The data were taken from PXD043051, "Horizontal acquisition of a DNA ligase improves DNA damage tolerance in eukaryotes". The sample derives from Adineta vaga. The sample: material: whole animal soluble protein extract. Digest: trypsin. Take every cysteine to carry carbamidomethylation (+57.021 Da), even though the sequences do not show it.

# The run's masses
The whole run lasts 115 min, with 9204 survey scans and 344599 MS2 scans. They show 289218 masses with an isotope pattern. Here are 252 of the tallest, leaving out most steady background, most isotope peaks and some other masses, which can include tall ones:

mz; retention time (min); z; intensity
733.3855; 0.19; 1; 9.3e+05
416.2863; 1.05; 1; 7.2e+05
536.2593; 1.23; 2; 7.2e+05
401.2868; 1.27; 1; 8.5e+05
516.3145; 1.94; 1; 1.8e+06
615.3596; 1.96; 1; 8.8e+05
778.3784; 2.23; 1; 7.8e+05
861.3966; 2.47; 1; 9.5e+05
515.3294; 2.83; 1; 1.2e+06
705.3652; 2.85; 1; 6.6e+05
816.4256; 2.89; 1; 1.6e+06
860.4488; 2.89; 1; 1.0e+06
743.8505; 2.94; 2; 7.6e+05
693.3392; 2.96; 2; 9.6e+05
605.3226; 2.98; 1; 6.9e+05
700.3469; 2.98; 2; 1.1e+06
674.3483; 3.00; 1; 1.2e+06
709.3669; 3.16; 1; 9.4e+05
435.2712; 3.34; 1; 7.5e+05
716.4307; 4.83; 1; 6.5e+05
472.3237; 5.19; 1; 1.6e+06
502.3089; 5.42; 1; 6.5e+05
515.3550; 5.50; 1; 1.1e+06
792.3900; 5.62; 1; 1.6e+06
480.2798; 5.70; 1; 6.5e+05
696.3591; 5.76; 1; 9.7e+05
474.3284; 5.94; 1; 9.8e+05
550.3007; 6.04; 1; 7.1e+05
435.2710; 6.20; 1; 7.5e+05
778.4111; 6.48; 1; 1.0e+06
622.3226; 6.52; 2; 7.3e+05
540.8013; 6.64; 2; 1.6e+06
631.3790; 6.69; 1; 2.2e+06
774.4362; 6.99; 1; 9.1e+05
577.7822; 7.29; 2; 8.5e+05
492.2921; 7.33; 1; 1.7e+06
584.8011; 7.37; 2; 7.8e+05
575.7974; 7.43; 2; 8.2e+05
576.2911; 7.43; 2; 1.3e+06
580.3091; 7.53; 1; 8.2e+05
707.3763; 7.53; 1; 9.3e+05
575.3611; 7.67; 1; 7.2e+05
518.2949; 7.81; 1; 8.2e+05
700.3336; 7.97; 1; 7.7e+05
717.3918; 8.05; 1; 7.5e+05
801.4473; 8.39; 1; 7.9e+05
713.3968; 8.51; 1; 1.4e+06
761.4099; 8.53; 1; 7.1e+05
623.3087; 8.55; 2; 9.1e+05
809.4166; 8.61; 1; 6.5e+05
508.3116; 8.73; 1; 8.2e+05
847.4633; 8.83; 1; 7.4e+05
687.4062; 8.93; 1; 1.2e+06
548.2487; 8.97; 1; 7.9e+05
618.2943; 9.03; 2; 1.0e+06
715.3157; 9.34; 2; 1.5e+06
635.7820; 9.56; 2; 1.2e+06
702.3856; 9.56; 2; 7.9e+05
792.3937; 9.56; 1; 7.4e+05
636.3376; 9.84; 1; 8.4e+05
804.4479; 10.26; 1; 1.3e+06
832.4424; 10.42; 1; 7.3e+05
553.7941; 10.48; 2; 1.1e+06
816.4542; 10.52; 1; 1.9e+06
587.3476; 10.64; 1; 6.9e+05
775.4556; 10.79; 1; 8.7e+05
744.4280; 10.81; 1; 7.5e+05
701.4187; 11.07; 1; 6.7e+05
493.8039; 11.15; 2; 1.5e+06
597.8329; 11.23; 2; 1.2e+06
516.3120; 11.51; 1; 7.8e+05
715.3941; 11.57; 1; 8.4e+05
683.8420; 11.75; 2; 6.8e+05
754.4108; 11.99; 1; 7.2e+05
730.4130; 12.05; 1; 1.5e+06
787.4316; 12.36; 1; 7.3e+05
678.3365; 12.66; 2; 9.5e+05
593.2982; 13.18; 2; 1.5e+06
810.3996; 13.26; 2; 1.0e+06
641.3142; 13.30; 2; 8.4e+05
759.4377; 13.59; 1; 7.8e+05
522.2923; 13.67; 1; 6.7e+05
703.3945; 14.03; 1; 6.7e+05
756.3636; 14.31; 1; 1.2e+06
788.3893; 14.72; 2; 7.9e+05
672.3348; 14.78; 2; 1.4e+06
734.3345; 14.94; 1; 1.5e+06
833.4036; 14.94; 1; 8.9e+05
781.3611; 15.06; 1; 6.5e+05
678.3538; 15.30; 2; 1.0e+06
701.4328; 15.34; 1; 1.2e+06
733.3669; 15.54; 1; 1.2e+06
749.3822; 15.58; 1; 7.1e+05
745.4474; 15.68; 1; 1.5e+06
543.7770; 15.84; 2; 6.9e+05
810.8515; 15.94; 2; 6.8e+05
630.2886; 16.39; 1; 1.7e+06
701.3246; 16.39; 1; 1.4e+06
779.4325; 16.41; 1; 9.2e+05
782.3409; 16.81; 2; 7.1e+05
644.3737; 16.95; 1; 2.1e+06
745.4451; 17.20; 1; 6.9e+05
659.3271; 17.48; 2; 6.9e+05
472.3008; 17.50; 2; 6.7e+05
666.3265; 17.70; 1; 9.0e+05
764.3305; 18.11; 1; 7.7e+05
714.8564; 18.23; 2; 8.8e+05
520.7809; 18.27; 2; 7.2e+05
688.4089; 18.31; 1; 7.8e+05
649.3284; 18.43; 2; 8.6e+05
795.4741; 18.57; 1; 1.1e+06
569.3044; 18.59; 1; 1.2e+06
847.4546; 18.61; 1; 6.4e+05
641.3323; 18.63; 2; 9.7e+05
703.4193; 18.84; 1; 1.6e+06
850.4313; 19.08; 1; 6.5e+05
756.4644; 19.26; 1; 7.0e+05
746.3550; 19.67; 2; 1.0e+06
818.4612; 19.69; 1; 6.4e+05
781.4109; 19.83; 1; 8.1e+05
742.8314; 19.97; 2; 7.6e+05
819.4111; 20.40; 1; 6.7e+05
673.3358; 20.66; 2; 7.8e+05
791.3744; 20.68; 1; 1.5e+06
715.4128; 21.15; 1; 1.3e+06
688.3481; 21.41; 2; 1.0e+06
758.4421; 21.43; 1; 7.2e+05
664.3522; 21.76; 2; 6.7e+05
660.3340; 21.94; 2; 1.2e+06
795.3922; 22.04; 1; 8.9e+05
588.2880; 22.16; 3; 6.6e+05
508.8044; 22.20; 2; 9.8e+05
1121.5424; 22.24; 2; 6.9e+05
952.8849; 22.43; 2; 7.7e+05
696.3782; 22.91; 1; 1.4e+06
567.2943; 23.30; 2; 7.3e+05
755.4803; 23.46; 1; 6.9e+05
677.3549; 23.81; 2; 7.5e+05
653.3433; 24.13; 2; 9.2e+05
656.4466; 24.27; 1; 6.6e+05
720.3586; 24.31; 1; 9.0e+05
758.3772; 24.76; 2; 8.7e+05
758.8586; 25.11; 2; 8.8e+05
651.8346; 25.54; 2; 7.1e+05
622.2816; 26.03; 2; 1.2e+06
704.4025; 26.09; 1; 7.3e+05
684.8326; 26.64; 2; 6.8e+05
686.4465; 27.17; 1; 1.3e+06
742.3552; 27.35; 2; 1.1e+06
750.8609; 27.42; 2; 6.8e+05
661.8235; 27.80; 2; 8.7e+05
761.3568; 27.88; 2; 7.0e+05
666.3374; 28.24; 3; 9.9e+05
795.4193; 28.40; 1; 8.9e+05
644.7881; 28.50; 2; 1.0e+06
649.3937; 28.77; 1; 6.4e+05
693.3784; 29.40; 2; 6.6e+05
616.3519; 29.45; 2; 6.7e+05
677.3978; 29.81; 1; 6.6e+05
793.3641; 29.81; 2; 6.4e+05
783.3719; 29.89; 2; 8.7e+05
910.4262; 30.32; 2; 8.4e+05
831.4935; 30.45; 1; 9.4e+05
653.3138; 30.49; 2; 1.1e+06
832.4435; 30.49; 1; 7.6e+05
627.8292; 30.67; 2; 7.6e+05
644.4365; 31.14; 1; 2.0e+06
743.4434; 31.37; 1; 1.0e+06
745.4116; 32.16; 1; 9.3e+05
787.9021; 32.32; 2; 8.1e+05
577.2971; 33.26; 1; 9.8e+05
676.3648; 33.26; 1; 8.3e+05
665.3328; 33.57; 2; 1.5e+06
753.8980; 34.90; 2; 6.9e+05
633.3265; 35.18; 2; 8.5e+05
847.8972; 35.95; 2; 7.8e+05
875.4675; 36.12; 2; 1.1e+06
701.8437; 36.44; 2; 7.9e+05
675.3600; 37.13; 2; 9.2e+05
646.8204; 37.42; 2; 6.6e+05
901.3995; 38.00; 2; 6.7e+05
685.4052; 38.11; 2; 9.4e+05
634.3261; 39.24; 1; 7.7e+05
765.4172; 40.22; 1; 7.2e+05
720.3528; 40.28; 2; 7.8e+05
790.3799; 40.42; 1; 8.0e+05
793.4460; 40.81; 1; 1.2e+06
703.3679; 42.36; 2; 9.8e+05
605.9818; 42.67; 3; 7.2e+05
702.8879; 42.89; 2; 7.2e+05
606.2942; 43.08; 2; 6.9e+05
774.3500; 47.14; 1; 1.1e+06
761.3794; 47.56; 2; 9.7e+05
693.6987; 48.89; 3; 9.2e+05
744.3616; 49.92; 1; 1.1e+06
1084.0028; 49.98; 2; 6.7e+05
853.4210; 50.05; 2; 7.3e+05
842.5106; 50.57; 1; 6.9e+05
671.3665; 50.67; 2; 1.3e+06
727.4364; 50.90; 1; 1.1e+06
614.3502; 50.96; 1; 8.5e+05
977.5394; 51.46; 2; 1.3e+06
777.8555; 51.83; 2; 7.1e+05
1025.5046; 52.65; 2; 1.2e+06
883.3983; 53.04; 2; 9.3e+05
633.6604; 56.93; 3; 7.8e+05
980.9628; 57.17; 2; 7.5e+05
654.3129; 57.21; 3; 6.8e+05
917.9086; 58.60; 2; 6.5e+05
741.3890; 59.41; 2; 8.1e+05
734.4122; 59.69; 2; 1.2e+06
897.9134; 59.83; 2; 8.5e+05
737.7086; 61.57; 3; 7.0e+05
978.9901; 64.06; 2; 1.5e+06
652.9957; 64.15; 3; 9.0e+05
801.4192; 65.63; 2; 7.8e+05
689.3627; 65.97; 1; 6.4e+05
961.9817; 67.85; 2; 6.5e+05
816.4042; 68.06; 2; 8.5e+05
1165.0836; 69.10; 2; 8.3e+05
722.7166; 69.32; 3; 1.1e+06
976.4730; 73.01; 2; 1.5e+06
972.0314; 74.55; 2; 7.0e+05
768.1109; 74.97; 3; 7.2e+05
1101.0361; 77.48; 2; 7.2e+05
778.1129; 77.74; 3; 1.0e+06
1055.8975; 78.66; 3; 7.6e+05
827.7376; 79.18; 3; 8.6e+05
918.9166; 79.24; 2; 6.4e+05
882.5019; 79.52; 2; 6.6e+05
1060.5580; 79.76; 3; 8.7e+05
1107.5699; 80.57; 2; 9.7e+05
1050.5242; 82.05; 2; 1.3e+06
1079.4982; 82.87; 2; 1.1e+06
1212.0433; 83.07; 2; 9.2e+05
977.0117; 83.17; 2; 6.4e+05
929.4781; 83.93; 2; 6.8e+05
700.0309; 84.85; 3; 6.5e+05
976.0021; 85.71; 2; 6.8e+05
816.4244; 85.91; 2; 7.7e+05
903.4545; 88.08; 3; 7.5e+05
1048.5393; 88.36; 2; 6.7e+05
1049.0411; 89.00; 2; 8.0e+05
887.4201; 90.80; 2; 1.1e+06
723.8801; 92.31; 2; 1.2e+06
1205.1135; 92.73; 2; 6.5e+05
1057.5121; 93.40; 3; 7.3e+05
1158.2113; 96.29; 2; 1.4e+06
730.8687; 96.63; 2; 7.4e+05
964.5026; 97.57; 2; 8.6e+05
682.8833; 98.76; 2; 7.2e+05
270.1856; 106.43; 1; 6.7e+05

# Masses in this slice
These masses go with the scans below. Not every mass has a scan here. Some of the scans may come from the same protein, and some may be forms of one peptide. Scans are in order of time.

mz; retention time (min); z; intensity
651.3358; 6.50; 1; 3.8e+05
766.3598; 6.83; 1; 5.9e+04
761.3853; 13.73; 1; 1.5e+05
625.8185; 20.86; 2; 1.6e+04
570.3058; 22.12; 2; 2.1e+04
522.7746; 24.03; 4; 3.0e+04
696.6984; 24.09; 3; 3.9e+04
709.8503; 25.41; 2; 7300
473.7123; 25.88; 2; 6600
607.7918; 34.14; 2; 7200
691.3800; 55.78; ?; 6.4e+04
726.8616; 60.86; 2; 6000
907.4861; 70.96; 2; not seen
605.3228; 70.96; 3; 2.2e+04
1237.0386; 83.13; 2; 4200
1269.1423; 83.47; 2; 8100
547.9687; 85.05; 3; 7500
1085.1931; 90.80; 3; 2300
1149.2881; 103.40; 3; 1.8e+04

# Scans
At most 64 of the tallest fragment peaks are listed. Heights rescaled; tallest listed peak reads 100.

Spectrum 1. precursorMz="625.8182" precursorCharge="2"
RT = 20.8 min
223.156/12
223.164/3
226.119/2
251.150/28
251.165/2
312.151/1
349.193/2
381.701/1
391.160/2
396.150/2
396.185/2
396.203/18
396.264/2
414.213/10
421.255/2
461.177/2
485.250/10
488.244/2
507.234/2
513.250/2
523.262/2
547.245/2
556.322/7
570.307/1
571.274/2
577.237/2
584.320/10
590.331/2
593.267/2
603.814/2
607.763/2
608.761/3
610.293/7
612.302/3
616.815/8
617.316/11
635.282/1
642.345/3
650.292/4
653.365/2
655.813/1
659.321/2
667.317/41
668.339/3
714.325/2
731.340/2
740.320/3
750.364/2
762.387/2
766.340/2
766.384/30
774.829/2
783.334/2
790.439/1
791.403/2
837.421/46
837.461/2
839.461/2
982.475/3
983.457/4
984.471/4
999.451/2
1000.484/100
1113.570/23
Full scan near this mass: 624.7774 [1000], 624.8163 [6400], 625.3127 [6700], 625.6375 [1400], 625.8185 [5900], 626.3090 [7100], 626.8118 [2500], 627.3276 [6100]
Annotated peaks:
- y(4), 523.262
- y(5), 610.293
- y(6), 667.317
- y(7), 766.384
- y(8), 837.421
- y(9), 1000.484
- y(10), 1113.570
- b(2), 251.150
- b(3), 414.213
- b(4), 485.250
- b(5), 584.320
- y(5)-NH3, 593.267
- y(6)-NH3, 650.292
- y(9)-H2O, 982.475
- y(9)-NH3, 983.457
- b(3)-H2O, 396.203
- a(2), 223.156
- a(5), 556.322
- precursor-H2O++, 616.815
- precursor-H2O++ iso1, 617.316
Possible sequences:
#1 HLYAVGSYGQR (prob. 99%)

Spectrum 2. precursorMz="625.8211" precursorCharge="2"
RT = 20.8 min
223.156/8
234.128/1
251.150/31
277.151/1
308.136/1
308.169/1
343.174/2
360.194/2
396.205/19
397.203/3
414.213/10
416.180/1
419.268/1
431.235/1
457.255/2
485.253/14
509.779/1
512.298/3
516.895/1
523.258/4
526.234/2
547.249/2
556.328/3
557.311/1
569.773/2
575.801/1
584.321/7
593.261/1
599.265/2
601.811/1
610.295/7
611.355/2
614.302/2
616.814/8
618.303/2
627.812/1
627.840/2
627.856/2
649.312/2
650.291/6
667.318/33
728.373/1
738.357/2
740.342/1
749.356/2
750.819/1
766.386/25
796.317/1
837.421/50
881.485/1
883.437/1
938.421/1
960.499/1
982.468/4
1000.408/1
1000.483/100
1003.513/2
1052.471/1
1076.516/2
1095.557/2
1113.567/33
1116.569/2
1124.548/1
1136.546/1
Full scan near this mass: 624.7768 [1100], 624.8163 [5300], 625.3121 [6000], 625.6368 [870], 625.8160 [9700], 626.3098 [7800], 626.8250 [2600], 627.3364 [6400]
Same precursor as scan 1 and at about the same time. Shared peaks include that scan's b(5), y(4), y(5), y(6), y(7), y(8), y(9) and y(10).
Annotated peaks:
- y(3), 360.194
- y(4), 523.258
- y(5), 610.295
- y(6), 667.318
- y(7), 766.386
- y(8), 837.421
- y(9), 1000.483
- y(10), 1113.567
- b(2), 251.150
- b(3), 414.213
- b(4), 485.253
- b(5), 584.321
- b(7), 728.373
- b(10), 1076.516
- y(3)-NH3, 343.174
- y(5)-NH3, 593.261
- y(6)-H2O, 649.312
- y(6)-NH3, 650.291
- y(7)-NH3, 749.356
- y(9)-H2O, 982.468
- y(10)-H2O, 1095.557
- b(3)-H2O, 396.205
- a(2), 223.156
- a(4), 457.255
- a(5), 556.328
- precursor-H2O++, 616.814
Possible sequences:
#1 HLYAVGSYGQR (prob. 99%)

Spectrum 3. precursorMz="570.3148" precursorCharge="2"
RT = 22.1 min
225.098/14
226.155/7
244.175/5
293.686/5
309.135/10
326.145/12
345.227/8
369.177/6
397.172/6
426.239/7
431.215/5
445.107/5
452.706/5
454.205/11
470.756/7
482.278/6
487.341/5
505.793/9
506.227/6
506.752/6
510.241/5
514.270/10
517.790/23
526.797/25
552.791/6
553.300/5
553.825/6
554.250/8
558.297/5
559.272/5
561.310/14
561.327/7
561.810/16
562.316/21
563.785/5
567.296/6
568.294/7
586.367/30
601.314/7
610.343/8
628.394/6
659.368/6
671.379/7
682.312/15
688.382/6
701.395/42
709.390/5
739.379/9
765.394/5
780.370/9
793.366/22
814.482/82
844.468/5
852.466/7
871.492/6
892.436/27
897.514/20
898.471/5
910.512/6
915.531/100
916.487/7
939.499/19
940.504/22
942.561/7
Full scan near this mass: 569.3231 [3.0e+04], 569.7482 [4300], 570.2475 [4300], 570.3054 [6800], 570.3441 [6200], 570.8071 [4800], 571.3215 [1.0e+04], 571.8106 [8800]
Annotated peaks:
- y(3), 345.227
- y(5), 586.367
- y(5)++, 293.686
- y(6), 701.395
- y(7), 814.482
- y(8), 915.531
- y(9)++, 526.797
- b(2), 225.098
- b(3), 326.145
- b(5), 554.250
- b(6), 682.312
- y(8)-H2O, 897.514
- y(9)-H2O++, 517.790
- precursor-H2O++, 561.310
- precursor-NH3++, 561.810
- precursor-NH3++ iso1, 562.316
Possible sequences:
#1 SHTIDQIVAR (prob. 99%)

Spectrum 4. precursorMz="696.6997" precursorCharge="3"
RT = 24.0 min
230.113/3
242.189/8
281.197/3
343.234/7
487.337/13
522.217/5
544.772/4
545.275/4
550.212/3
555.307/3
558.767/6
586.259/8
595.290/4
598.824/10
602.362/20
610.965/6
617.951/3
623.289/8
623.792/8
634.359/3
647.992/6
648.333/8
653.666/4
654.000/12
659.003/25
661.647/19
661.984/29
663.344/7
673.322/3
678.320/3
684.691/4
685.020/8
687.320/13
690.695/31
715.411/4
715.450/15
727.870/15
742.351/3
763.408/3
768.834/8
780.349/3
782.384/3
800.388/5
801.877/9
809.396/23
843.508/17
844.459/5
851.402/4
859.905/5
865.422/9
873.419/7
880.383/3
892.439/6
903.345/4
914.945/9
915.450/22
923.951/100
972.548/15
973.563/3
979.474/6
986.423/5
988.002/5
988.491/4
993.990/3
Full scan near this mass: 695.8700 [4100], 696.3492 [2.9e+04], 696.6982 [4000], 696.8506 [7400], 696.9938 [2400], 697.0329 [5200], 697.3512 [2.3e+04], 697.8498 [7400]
Annotated peaks:
- y(4), 487.337
- y(5), 602.362
- y(6), 715.450
- y(7), 843.508
- y(8), 972.548
- y(9)++, 555.307
- y(10)++, 598.824
- y(11)++, 663.344
- y(12)++, 727.870
- y(13)++, 809.396
- y(14)++, 873.419
- y(15)++, 923.951
- y(16)++, 988.002
- y(16)+++, 659.003
- b(2), 242.189
- b(3), 343.234
- b(5), 634.359
- b(6), 763.408
- b(7), 892.439
- b(8), 979.474
- b(9)++, 558.767
- b(10)++, 623.289
- b(11)++, 687.320
- y(13)-H2O++, 800.388
- y(15)-H2O++, 914.945
- y(15)-NH3++, 915.450
- b(11)-H2O++, 678.320
- precursor-H2O+++, 690.695
- int. TQ, 230.113
- int. TQYE, 522.217
- int. QYEE, 550.212
- b(10)++ iso1, 623.792
Possible sequences:
#1 LKTQYEESHEQIDALRK (prob. 75%)

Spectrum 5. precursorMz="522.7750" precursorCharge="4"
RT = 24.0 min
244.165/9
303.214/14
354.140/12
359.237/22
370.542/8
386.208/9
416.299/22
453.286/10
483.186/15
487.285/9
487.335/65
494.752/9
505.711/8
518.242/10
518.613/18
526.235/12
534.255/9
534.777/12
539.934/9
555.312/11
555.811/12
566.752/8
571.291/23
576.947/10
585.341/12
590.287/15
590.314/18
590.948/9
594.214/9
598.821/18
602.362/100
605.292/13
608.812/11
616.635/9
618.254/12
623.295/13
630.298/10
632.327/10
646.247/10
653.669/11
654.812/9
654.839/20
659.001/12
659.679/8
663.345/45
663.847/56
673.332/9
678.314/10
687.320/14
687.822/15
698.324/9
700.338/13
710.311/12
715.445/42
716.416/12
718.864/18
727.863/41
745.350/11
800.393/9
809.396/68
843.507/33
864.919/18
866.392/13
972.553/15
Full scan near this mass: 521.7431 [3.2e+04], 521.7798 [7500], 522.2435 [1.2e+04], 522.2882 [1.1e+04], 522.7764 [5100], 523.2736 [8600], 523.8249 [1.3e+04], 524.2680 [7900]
Annotated peaks:
- y(2), 303.214
- y(3), 416.299
- y(4), 487.335
- y(5), 602.362
- y(6), 715.445
- y(7), 843.507
- y(8), 972.553
- y(9)++, 555.312
- y(9)+++, 370.542
- y(10)++, 598.821
- y(11)++, 663.345
- y(12)++, 727.863
- y(13)++, 809.396
- y(13)+++, 539.934
- y(16)+++, 659.001
- b(10)++, 623.295
- b(11)++, 687.320
- y(5)-NH3, 585.341
- y(10)-NH3++, 590.314
- y(11)-NH3++, 654.839
- y(12)-H2O++, 718.864
- y(13)-H2O++, 800.393
- y(14)-NH3++, 864.919
- b(4)-H2O, 453.286
- b(11)-H2O++, 678.314
- int. ESH, 354.140
- int. EESH, 483.186
- y(9)++ iso1, 555.811
- y(11)++ iso1, 663.847
- b(11)++ iso1, 687.822
Possible sequences:
#1 LKTQYEESHEQIDALRK (prob. 75%)

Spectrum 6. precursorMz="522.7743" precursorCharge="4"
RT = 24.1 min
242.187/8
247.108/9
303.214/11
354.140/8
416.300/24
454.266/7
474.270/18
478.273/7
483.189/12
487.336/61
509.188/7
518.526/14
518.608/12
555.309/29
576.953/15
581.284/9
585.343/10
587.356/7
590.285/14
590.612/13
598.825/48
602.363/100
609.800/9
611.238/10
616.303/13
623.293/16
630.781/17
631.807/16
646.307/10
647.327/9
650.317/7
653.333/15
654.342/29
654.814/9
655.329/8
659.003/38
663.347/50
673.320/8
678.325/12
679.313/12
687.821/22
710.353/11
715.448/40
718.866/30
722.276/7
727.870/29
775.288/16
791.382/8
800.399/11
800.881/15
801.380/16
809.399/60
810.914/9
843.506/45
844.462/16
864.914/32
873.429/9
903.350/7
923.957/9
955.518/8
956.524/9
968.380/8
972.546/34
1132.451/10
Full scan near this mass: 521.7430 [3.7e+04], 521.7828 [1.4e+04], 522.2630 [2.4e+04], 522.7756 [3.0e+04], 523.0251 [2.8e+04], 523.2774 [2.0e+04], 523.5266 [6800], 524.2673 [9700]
Annotated peaks:
- y(2), 303.214
- y(3), 416.300
- y(4), 487.336
- y(5), 602.363
- y(6), 715.448
- y(7), 843.506
- y(8), 972.546
- y(9)++, 555.309
- y(10)++, 598.825
- y(11)++, 663.347
- y(12)++, 727.870
- y(13)++, 809.399
- y(14)++, 873.429
- y(15)++, 923.957
- y(15)+++, 616.303
- y(16)+++, 659.003
- b(2), 242.187
- b(10)++, 623.293
- b(13)++, 801.380
- y(5)-NH3, 585.343
- y(8)-NH3, 955.518
- y(11)-H2O++, 654.342
- y(12)-H2O++, 718.866
- y(13)-H2O++, 800.399
- y(13)-NH3++, 800.881
- y(14)-NH3++, 864.914
- b(4)-NH3, 454.266
- int. ESH, 354.140
- int. YEES, 509.188
- y(8)-NH3 iso1, 956.524
Possible sequences:
#1 LKTQYEESHEQIDALRK (prob. 75%)

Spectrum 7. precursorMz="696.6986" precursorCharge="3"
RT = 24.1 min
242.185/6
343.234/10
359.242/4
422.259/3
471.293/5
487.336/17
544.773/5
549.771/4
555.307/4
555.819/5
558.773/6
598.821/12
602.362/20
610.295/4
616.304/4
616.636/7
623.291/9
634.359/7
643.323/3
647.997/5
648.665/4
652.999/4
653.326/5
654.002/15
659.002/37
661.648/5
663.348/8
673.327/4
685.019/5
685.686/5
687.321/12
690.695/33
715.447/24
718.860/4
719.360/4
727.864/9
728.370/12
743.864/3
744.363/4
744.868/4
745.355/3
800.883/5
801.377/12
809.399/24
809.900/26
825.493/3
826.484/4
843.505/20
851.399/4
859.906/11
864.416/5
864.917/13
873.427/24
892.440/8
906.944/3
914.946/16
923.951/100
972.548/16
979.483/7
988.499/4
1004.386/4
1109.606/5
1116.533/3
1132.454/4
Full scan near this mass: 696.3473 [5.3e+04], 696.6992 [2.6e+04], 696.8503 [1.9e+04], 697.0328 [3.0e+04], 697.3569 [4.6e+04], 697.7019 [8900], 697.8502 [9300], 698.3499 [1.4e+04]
Annotated peaks:
- y(4), 487.336
- y(5), 602.362
- y(6), 715.447
- y(7), 843.505
- y(7)++, 422.259
- y(8), 972.548
- y(9), 1109.606
- y(9)++, 555.307
- y(10)++, 598.821
- y(11)++, 663.348
- y(12)++, 727.864
- y(13)++, 809.399
- y(14)++, 873.427
- y(15)++, 923.951
- y(15)+++, 616.304
- y(16)+++, 659.002
- b(2), 242.185
- b(3), 343.234
- b(4), 471.293
- b(5), 634.359
- b(7), 892.440
- b(8), 979.483
- b(9), 1116.533
- b(9)++, 558.773
- b(10)++, 623.291
- b(11)++, 687.321
- b(12)++, 743.864
- b(13)++, 801.377
- y(7)-H2O, 825.493
- y(7)-NH3, 826.484
- y(12)-H2O++, 718.860
- y(13)-NH3++, 800.883
- y(14)-H2O++, 864.416
- y(14)-NH3++, 864.917
- y(15)-H2O++, 914.946
- precursor-H2O+++, 690.695
- y(15)+++ iso1, 616.636
- y(12)-H2O++ iso1, 719.360
- y(12)++ iso1, 728.370
- b(12)++ iso1, 744.363
- b(12)++ iso2, 744.868
- y(13)++ iso1, 809.900
Possible sequences:
#1 LKTQYEESHEQIDALRK (prob. 75%)

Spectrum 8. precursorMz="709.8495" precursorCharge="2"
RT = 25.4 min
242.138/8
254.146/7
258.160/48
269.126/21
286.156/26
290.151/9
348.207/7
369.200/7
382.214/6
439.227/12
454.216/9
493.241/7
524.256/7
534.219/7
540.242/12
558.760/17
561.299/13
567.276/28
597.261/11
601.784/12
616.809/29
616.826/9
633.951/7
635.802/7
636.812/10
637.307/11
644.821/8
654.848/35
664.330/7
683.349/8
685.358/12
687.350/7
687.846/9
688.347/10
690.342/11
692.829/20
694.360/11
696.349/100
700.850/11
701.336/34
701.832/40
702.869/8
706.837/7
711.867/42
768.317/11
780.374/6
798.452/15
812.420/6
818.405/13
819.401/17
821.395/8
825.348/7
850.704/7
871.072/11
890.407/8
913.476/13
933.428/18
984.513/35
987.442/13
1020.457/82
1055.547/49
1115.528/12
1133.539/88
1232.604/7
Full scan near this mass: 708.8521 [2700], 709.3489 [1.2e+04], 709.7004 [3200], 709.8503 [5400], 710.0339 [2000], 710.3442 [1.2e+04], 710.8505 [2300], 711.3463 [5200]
Annotated peaks:
- y(4), 561.299
- y(5), 690.342
- y(6), 818.405
- y(7), 933.428
- y(8), 1020.457
- y(9), 1133.539
- y(9)++, 567.276
- y(10), 1232.604
- y(10)++, 616.809
- b(2), 286.156
- y(9)-H2O, 1115.528
- y(9)-NH3++, 558.760
- a(2), 258.160
- precursor-H2O++, 700.850
- precursor-NH3++, 701.336
- precursor-NH3++ iso1, 701.832
Possible sequences:
#1 WVLSDQEREEK (prob. 99%)

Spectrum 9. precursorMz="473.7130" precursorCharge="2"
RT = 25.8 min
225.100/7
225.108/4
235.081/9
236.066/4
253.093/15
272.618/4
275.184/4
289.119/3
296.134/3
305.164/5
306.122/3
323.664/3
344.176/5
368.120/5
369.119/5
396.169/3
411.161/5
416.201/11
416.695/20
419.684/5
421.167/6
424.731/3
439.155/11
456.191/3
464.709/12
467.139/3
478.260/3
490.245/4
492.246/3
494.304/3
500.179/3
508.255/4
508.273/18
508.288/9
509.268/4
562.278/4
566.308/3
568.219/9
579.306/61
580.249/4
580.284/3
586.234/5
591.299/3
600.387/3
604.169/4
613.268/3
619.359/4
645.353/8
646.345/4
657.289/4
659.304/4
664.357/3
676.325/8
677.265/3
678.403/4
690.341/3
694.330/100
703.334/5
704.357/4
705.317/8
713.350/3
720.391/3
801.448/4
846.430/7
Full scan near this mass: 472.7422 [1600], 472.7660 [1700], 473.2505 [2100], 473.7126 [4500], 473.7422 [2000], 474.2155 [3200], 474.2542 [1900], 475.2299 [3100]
Annotated peaks:
- y(3), 508.273
- y(4), 579.306
- y(5), 694.330
- y(6)++, 416.201
- b(2), 253.093
- b(3), 368.120
- b(4), 439.155
- b(5), 586.234
- y(2)-NH3, 344.176
- y(4)-NH3, 562.278
- y(5)-H2O, 676.325
- b(2)-H2O, 235.081
- b(5)-H2O, 568.219
- a(2), 225.100
- a(4), 411.161
- precursor-H2O++, 464.709
Possible sequences:
#1 DHDAFWR (prob. 98%)

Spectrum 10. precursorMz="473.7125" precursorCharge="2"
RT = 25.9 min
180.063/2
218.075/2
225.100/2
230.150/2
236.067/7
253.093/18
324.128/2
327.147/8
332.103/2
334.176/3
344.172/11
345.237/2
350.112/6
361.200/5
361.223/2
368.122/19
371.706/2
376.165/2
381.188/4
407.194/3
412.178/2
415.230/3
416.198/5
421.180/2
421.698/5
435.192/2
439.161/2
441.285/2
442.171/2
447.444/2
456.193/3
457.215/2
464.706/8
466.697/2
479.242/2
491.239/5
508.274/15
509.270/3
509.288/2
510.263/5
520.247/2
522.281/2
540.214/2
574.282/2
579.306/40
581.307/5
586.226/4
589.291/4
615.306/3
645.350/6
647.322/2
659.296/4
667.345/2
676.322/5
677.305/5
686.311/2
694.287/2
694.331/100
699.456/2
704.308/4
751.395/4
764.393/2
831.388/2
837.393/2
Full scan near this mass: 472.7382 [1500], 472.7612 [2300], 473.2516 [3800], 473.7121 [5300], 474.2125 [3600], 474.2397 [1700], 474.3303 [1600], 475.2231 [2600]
Same precursor as scan 9 and at about the same time. Shared peaks include scan 9's b(2), b(3), b(4), b(5), y(3), y(4), y(5) and y(6)++.
Annotated peaks:
- y(2), 361.200
- y(3), 508.274
- y(4), 579.306
- y(5), 694.331
- y(6), 831.388
- y(6)++, 416.198
- b(2), 253.093
- b(3), 368.122
- b(4), 439.161
- b(5), 586.226
- y(2)-NH3, 344.172
- y(3)-NH3, 491.239
- y(5)-H2O, 676.322
- y(5)-NH3, 677.305
- y(6)-H2O++, 407.194
- b(3)-H2O, 350.112
- a(2), 225.100
- precursor-H2O++, 464.706
- int. HDA, 324.128
Possible sequences:
#1 DHDAFWR (prob. 98%)

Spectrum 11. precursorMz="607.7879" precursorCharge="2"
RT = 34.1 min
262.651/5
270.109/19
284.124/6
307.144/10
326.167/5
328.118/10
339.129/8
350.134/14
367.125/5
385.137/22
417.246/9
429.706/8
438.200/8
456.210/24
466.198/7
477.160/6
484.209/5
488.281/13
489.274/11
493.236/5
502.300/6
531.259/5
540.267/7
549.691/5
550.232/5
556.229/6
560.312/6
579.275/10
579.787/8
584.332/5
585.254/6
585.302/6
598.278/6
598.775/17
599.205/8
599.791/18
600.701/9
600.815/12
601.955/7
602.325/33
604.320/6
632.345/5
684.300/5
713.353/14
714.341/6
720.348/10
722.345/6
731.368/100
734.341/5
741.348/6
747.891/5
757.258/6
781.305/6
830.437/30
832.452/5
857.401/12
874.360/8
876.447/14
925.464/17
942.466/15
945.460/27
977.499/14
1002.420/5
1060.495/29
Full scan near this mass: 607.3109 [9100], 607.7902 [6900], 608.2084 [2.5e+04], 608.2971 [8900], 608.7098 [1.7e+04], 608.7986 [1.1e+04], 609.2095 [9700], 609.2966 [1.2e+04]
Annotated peaks:
- y(3), 417.246
- y(4), 488.281
- y(5), 602.325
- y(6), 731.368
- y(7), 830.437
- y(8), 945.460
- y(9), 1060.495
- y(10)++, 579.275
- b(3), 270.109
- b(4), 385.137
- b(5), 484.209
- y(5)-NH3, 585.302
- y(6)-H2O, 713.353
- y(6)-NH3, 714.341
- b(4)-H2O, 367.125
- b(5)-H2O, 466.198
- b(8)-NH3, 781.305
- a(5), 456.210
- precursor-H2O++, 598.775
- int. PDDVE, 556.229
Possible sequences:
#1 GPDDVENAIER (prob. 99%)

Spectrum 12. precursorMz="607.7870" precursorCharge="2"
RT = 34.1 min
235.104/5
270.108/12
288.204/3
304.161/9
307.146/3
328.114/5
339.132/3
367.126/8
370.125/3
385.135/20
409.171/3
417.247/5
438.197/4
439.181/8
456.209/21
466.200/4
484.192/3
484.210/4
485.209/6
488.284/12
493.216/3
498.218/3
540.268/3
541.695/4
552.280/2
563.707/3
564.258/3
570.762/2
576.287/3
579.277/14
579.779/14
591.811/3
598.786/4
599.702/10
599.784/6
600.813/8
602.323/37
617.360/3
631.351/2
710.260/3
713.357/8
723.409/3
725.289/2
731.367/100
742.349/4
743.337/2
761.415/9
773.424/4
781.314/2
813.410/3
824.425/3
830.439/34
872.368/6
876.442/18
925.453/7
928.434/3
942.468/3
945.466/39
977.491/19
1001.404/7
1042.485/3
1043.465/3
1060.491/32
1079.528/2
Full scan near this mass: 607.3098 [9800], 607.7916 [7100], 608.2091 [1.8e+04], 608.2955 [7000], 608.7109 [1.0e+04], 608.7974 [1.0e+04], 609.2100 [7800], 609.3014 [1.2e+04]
The same precursor as scan 11 and at about the same time. The peaks in common include scan 11's y(3), y(4), y(5), y(6), y(7), y(8), y(9) and y(10)++.
Annotated peaks:
- y(2), 304.161
- y(3), 417.247
- y(4), 488.284
- y(5), 602.323
- y(6), 731.367
- y(7), 830.439
- y(8), 945.466
- y(9), 1060.491
- y(10)++, 579.277
- b(3), 270.108
- b(4), 385.135
- b(5), 484.210
- y(6)-H2O, 713.357
- y(7)-NH3, 813.410
- y(8)-NH3, 928.434
- y(9)-H2O, 1042.485
- y(9)-NH3, 1043.465
- y(10)-NH3++, 570.762
- b(4)-H2O, 367.126
- b(5)-H2O, 466.200
- b(7)-NH3, 710.260
- a(5), 456.209
- precursor-H2O++, 598.786
- int. PDD, 328.114
- y(10)++ iso1, 579.779
Possible sequences:
#1 GPDDVENAIER (prob. 99%)

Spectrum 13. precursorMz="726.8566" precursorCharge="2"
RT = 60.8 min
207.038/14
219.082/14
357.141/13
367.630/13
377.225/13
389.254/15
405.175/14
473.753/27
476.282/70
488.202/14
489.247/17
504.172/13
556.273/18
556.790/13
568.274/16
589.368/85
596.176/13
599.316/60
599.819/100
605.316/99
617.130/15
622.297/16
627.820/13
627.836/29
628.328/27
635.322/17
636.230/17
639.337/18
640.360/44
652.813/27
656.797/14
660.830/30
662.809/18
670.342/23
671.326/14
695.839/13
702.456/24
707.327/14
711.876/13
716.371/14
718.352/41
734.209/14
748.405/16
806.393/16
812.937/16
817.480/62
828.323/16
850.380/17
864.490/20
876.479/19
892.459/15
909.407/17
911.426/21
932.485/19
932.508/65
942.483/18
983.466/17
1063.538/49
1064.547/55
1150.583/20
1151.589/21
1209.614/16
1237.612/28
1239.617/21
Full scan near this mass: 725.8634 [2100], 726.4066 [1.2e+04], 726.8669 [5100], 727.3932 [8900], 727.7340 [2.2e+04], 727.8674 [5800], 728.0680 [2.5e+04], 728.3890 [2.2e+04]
Annotated peaks: none made
Possible sequences: no confident match

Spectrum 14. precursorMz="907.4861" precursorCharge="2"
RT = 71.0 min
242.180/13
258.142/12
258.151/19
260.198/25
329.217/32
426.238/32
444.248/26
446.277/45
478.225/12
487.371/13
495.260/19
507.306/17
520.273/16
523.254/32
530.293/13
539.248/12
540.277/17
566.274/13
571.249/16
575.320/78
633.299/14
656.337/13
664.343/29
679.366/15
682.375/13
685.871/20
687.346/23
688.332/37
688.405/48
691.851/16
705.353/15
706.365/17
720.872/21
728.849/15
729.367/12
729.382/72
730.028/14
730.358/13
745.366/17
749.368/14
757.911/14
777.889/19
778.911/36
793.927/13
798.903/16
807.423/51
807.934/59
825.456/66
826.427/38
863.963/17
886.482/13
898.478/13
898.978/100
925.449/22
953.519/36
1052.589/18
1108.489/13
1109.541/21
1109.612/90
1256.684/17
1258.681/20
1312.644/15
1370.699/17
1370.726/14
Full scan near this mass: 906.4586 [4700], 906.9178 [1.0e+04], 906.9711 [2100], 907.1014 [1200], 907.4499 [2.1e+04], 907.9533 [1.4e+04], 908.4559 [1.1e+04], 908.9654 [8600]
Annotated peaks:
- y(2), 260.198
- y(3), 446.277
- y(4), 575.320
- y(5), 688.405
- y(6), 825.456
- y(7), 953.519
- y(8), 1052.589
- y(9), 1109.612
- y(10), 1256.684
- y(11), 1370.726
- y(11)++, 685.871
- y(12)++, 729.382
- y(13)++, 778.911
- y(14)++, 807.423
- y(15)++, 863.963
- b(3), 258.142
- b(5), 444.248
- b(7), 705.353
- b(14)++, 777.889
- y(12)-NH3++, 720.872
- y(14)-NH3++, 798.903
- b(5)-H2O, 426.238
- b(6)-H2O, 540.277
- b(7)-H2O, 687.346
- b(7)-NH3, 688.332
- b(8)-NH3, 745.366
- b(11)-NH3, 1109.541
- precursor-H2O++, 898.478
- precursor-NH3++, 898.978
- int. HLEW, 566.274
Possible sequences:
#1 SIGVSNFGVQHLEWLK (prob. 99%)

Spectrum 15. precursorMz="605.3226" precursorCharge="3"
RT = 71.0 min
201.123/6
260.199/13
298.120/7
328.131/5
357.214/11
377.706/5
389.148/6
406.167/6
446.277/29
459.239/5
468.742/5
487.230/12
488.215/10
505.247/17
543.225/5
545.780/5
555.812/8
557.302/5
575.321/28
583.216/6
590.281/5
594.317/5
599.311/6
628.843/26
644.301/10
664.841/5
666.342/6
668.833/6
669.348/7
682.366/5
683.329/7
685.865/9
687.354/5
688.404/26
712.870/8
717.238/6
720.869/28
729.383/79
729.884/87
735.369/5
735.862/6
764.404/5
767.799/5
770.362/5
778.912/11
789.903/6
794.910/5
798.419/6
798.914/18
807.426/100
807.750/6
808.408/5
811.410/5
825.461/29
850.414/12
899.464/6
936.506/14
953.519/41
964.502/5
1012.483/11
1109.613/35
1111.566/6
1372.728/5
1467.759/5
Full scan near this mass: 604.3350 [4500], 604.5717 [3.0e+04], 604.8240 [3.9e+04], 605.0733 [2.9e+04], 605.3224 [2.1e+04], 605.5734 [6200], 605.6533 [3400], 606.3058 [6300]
The same neutral mass as scan 14, in a different charge state and at about the same time. Shared peaks include scan 14's y(5), y(6), y(7), y(9), y(11)++, y(12)++, y(13)++ and y(14)++.
Annotated peaks:
- y(2), 260.199
- y(3), 446.277
- y(4), 575.321
- y(5), 688.404
- y(6), 825.461
- y(7), 953.519
- y(9), 1109.613
- y(10)++, 628.843
- y(11)++, 685.865
- y(12)++, 729.383
- y(13)++, 778.912
- y(14)++, 807.426
- b(2), 201.123
- b(4), 357.214
- y(12)-NH3++, 720.869
- y(14)-H2O++, 798.419
- y(14)-NH3++, 798.914
- y(12)++ iso1, 729.884
Possible sequences:
#1 SIGVSNFGVQHLEWLK (prob. 99%)

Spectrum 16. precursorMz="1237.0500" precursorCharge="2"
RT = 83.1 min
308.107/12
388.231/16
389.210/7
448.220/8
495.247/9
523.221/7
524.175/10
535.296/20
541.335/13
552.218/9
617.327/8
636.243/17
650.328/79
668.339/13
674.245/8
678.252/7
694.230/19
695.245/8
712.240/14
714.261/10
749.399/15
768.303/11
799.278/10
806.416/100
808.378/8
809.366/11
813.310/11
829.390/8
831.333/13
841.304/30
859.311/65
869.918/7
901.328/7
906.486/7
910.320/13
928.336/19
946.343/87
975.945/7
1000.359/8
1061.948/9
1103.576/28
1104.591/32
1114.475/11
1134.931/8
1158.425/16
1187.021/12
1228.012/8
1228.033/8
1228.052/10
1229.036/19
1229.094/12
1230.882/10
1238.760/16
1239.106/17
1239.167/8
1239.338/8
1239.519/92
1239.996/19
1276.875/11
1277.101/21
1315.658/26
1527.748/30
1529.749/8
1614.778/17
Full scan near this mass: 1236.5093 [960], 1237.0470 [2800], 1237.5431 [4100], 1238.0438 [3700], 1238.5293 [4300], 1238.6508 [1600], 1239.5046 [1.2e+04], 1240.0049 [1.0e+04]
Annotated peaks:
- y(3), 388.231
- y(4), 535.296
- y(5), 650.328
- y(6), 749.399
- y(7), 806.416
- y(10), 1103.576
- y(12), 1315.658
- y(14), 1527.748
- y(15), 1614.778
- b(4), 524.175
- b(6), 712.240
- b(7), 859.311
- b(8), 946.343
- b(10), 1158.425
- b(6)-H2O, 694.230
- b(7)-H2O, 841.304
- b(8)-H2O, 928.336
- precursor-H2O++, 1228.033
- int. FC, 308.107
Possible sequences:
#1 TFCDGMFSPDPDPTVGVDFNVR (prob. 99%)

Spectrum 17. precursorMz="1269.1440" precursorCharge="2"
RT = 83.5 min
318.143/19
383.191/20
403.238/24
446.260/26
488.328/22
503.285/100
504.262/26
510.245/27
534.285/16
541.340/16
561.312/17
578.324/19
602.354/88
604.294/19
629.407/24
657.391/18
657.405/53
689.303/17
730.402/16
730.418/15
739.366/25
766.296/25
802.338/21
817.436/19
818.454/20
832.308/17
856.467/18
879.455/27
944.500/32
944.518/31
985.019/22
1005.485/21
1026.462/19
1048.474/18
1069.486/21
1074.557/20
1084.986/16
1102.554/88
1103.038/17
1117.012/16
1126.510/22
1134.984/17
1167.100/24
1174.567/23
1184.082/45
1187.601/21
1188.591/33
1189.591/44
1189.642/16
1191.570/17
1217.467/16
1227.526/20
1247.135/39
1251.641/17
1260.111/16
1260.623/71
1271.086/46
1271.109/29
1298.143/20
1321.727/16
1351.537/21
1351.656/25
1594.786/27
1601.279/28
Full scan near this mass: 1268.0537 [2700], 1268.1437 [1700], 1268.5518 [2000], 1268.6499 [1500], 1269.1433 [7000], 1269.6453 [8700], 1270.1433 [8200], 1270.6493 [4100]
Annotated peaks:
- y(4), 446.260
- y(5), 503.285
- y(6), 602.354
- y(7), 730.402
- y(8), 817.436
- y(11), 1188.591
- y(12), 1351.656
- y(20)++, 1102.554
- y(21)++, 1184.082
- b(6), 657.391
- b(9), 944.500
- precursor-NH3++, 1260.623
- int. GYP, 318.143
- y(11) iso1, 1189.591
Possible sequences:
#1 LGYPLIDTAELYQNESQVGDALK (prob. 99%)

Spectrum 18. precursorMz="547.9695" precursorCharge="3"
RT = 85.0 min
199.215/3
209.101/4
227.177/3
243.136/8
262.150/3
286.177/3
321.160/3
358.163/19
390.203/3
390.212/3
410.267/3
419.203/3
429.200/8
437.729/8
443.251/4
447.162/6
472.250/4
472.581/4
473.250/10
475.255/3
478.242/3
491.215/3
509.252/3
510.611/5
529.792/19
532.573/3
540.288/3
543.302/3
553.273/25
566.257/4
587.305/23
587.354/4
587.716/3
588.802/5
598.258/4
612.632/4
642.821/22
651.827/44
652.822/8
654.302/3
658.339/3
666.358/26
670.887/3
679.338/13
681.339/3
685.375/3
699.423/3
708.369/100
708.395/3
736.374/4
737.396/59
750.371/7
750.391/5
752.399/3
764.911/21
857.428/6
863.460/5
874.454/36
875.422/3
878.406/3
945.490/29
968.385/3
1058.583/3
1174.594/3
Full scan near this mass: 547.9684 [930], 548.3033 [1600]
Annotated peaks:
- y(2), 262.150
- y(3), 390.212
- y(4), 553.273
- y(5), 666.358
- y(6), 737.396
- y(7), 874.454
- y(7)++, 437.729
- y(8), 945.490
- y(8)++, 473.250
- y(9), 1058.583
- y(9)++, 529.792
- y(10)++, 587.305
- y(11)++, 651.827
- y(12)++, 708.369
- y(12)+++, 472.581
- y(13)++, 764.911
- b(2), 227.177
- y(7)-NH3, 857.428
- y(11)-H2O++, 642.821
- int. IE, 243.136
- int. IED, 358.163
- int. EDIA, 429.200
Possible sequences:
#1 LLIEDIAHALYQSR (prob. 99%)

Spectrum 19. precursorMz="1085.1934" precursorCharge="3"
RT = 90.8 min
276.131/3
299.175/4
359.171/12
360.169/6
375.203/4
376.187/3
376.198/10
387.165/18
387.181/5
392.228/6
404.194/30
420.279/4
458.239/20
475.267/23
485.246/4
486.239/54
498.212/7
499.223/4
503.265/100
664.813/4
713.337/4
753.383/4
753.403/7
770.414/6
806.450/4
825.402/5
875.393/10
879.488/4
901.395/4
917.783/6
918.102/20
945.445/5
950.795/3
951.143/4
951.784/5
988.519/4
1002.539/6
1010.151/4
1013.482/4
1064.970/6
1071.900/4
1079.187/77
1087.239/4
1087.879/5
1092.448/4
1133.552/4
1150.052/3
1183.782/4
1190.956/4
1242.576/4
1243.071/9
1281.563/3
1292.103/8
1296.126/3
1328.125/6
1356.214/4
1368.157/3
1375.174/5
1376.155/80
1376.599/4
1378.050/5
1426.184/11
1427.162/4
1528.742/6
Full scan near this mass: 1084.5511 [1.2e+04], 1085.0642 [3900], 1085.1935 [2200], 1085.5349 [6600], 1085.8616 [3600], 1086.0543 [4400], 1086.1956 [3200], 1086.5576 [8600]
Annotated peaks:
- y(3), 498.212
- y(6), 825.402
- y(13)++, 875.393
- y(16)++, 1064.970
- y(19)++, 1242.576
- y(20)++, 1292.103
- y(22)++, 1376.155
- b(4), 404.194
- b(5), 503.265
- b(8), 770.414
- b(4)-NH3, 387.165
- b(5)-H2O, 485.246
- b(5)-NH3, 486.239
- b(8)-NH3, 753.403
- a(4), 376.198
- a(5), 475.267
- precursor-H2O+++, 1079.187
- int. AGFV, 375.203
- y(19)++ iso1, 1243.071
Possible sequences:
#1 QAGFVPAVNQIELHPWWPNEDIVDYCR (prob. 90%)

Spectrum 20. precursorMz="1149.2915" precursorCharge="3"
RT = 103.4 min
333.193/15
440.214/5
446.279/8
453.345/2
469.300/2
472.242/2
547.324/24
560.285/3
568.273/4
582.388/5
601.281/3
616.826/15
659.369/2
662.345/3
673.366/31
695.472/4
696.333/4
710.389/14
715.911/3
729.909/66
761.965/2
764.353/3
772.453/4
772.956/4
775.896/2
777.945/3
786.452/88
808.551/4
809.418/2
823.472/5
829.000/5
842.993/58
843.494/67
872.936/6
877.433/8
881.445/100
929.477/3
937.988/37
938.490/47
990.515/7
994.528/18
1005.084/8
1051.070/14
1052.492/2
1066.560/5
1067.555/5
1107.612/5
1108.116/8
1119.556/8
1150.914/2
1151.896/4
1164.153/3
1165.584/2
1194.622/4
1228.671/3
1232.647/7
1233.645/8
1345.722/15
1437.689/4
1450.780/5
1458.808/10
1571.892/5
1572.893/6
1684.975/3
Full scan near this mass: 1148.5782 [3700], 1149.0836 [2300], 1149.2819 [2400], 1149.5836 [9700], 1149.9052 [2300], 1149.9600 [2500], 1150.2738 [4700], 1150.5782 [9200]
Annotated peaks: none made
Possible sequences: no peptide assigned

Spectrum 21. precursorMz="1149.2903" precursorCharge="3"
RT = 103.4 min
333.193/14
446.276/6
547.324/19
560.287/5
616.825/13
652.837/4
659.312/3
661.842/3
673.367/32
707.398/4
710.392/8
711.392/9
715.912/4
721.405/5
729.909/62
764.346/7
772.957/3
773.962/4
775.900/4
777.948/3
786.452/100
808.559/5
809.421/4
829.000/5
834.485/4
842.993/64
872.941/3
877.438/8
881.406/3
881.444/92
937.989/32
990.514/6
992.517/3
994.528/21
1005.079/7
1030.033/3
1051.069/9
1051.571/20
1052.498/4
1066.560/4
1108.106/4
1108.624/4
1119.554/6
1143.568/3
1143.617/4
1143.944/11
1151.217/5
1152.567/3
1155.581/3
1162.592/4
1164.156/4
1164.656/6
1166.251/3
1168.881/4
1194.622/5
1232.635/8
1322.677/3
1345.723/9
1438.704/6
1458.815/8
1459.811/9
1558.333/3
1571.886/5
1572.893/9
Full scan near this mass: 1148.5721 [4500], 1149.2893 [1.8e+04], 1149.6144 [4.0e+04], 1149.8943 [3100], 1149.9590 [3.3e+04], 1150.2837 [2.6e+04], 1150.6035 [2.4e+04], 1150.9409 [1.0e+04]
Annotated peaks: none made
Possible sequences: unknown

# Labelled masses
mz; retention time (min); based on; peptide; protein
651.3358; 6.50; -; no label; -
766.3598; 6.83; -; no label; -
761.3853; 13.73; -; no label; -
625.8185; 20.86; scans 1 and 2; HLYAVGSYGQR; Thioester reductase (TE) domain-containing protein (A0A815P9J0)
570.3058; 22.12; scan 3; SHTIDQIVAR; Laminin subunit beta-1 (A0A814RDX3)
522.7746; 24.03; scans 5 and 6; LKTQYEESHEQIDALRK (uncertain); -
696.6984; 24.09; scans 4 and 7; LKTQYEESHEQIDALRK (uncertain); -
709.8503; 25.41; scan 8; WVLSDQEREEK; Laminin subunit beta-1 (A0A814RDX3)
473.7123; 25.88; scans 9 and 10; DHDAFWR; Thioester reductase (TE) domain-containing protein (A0A815P9J0)
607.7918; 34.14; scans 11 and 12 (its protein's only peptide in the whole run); GPDDVENAIER; Uncharacterized protein (A0A813R526) (rests on one peptide)
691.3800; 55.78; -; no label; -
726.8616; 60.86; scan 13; no label; -
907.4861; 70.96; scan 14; SIGVSNFGVQHLEWLK; NADP-dependent oxidoreductase domain-containing protein (A0A813YHI6)
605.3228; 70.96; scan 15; SIGVSNFGVQHLEWLK; NADP-dependent oxidoreductase domain-containing protein (A0A813YHI6)
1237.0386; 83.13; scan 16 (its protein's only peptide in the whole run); TFCDGMFSPDPDPTVGVDFNVR; Ras-related protein Rab-39B (A0A813Y9Z7) (rests on one peptide)
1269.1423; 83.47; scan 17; LGYPLIDTAELYQNESQVGDALK; NADP-dependent oxidoreductase domain-containing protein (A0A813YHI6)
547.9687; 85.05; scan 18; LLIEDIAHALYQSR; Laminin subunit beta-1 (A0A814RDX3)
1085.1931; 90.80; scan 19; QAGFVPAVNQIELHPWWPNEDIVDYCR; NADP-dependent oxidoreductase domain-containing protein (A0A813YHI6)
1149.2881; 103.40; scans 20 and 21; no label; -

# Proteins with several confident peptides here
- Scans 1, 2, 9 and 10: 2 peptides of Thioester reductase (TE) domain-containing protein (EDS130_LOCUS39203, A0A815P9J0, Adineta ricciae). These scans cover residues 39-45 and 133-143 of its 506 residues.
- Scans 3, 8 and 18: 3 peptides of Laminin subunit beta-1 (EDS130_LOCUS21577, A0A814RDX3, Adineta ricciae). These scans cover residues 132-141, 1939-1949 and 1979-1992 of its 2583 residues.
- Scans 14, 15, 17 and 19: 3 peptides of NADP-dependent oxidoreductase domain-containing protein (EDS130_LOCUS8957, A0A813YHI6, Adineta ricciae). These scans cover residues 43-65 and 136-178 of its 283 residues.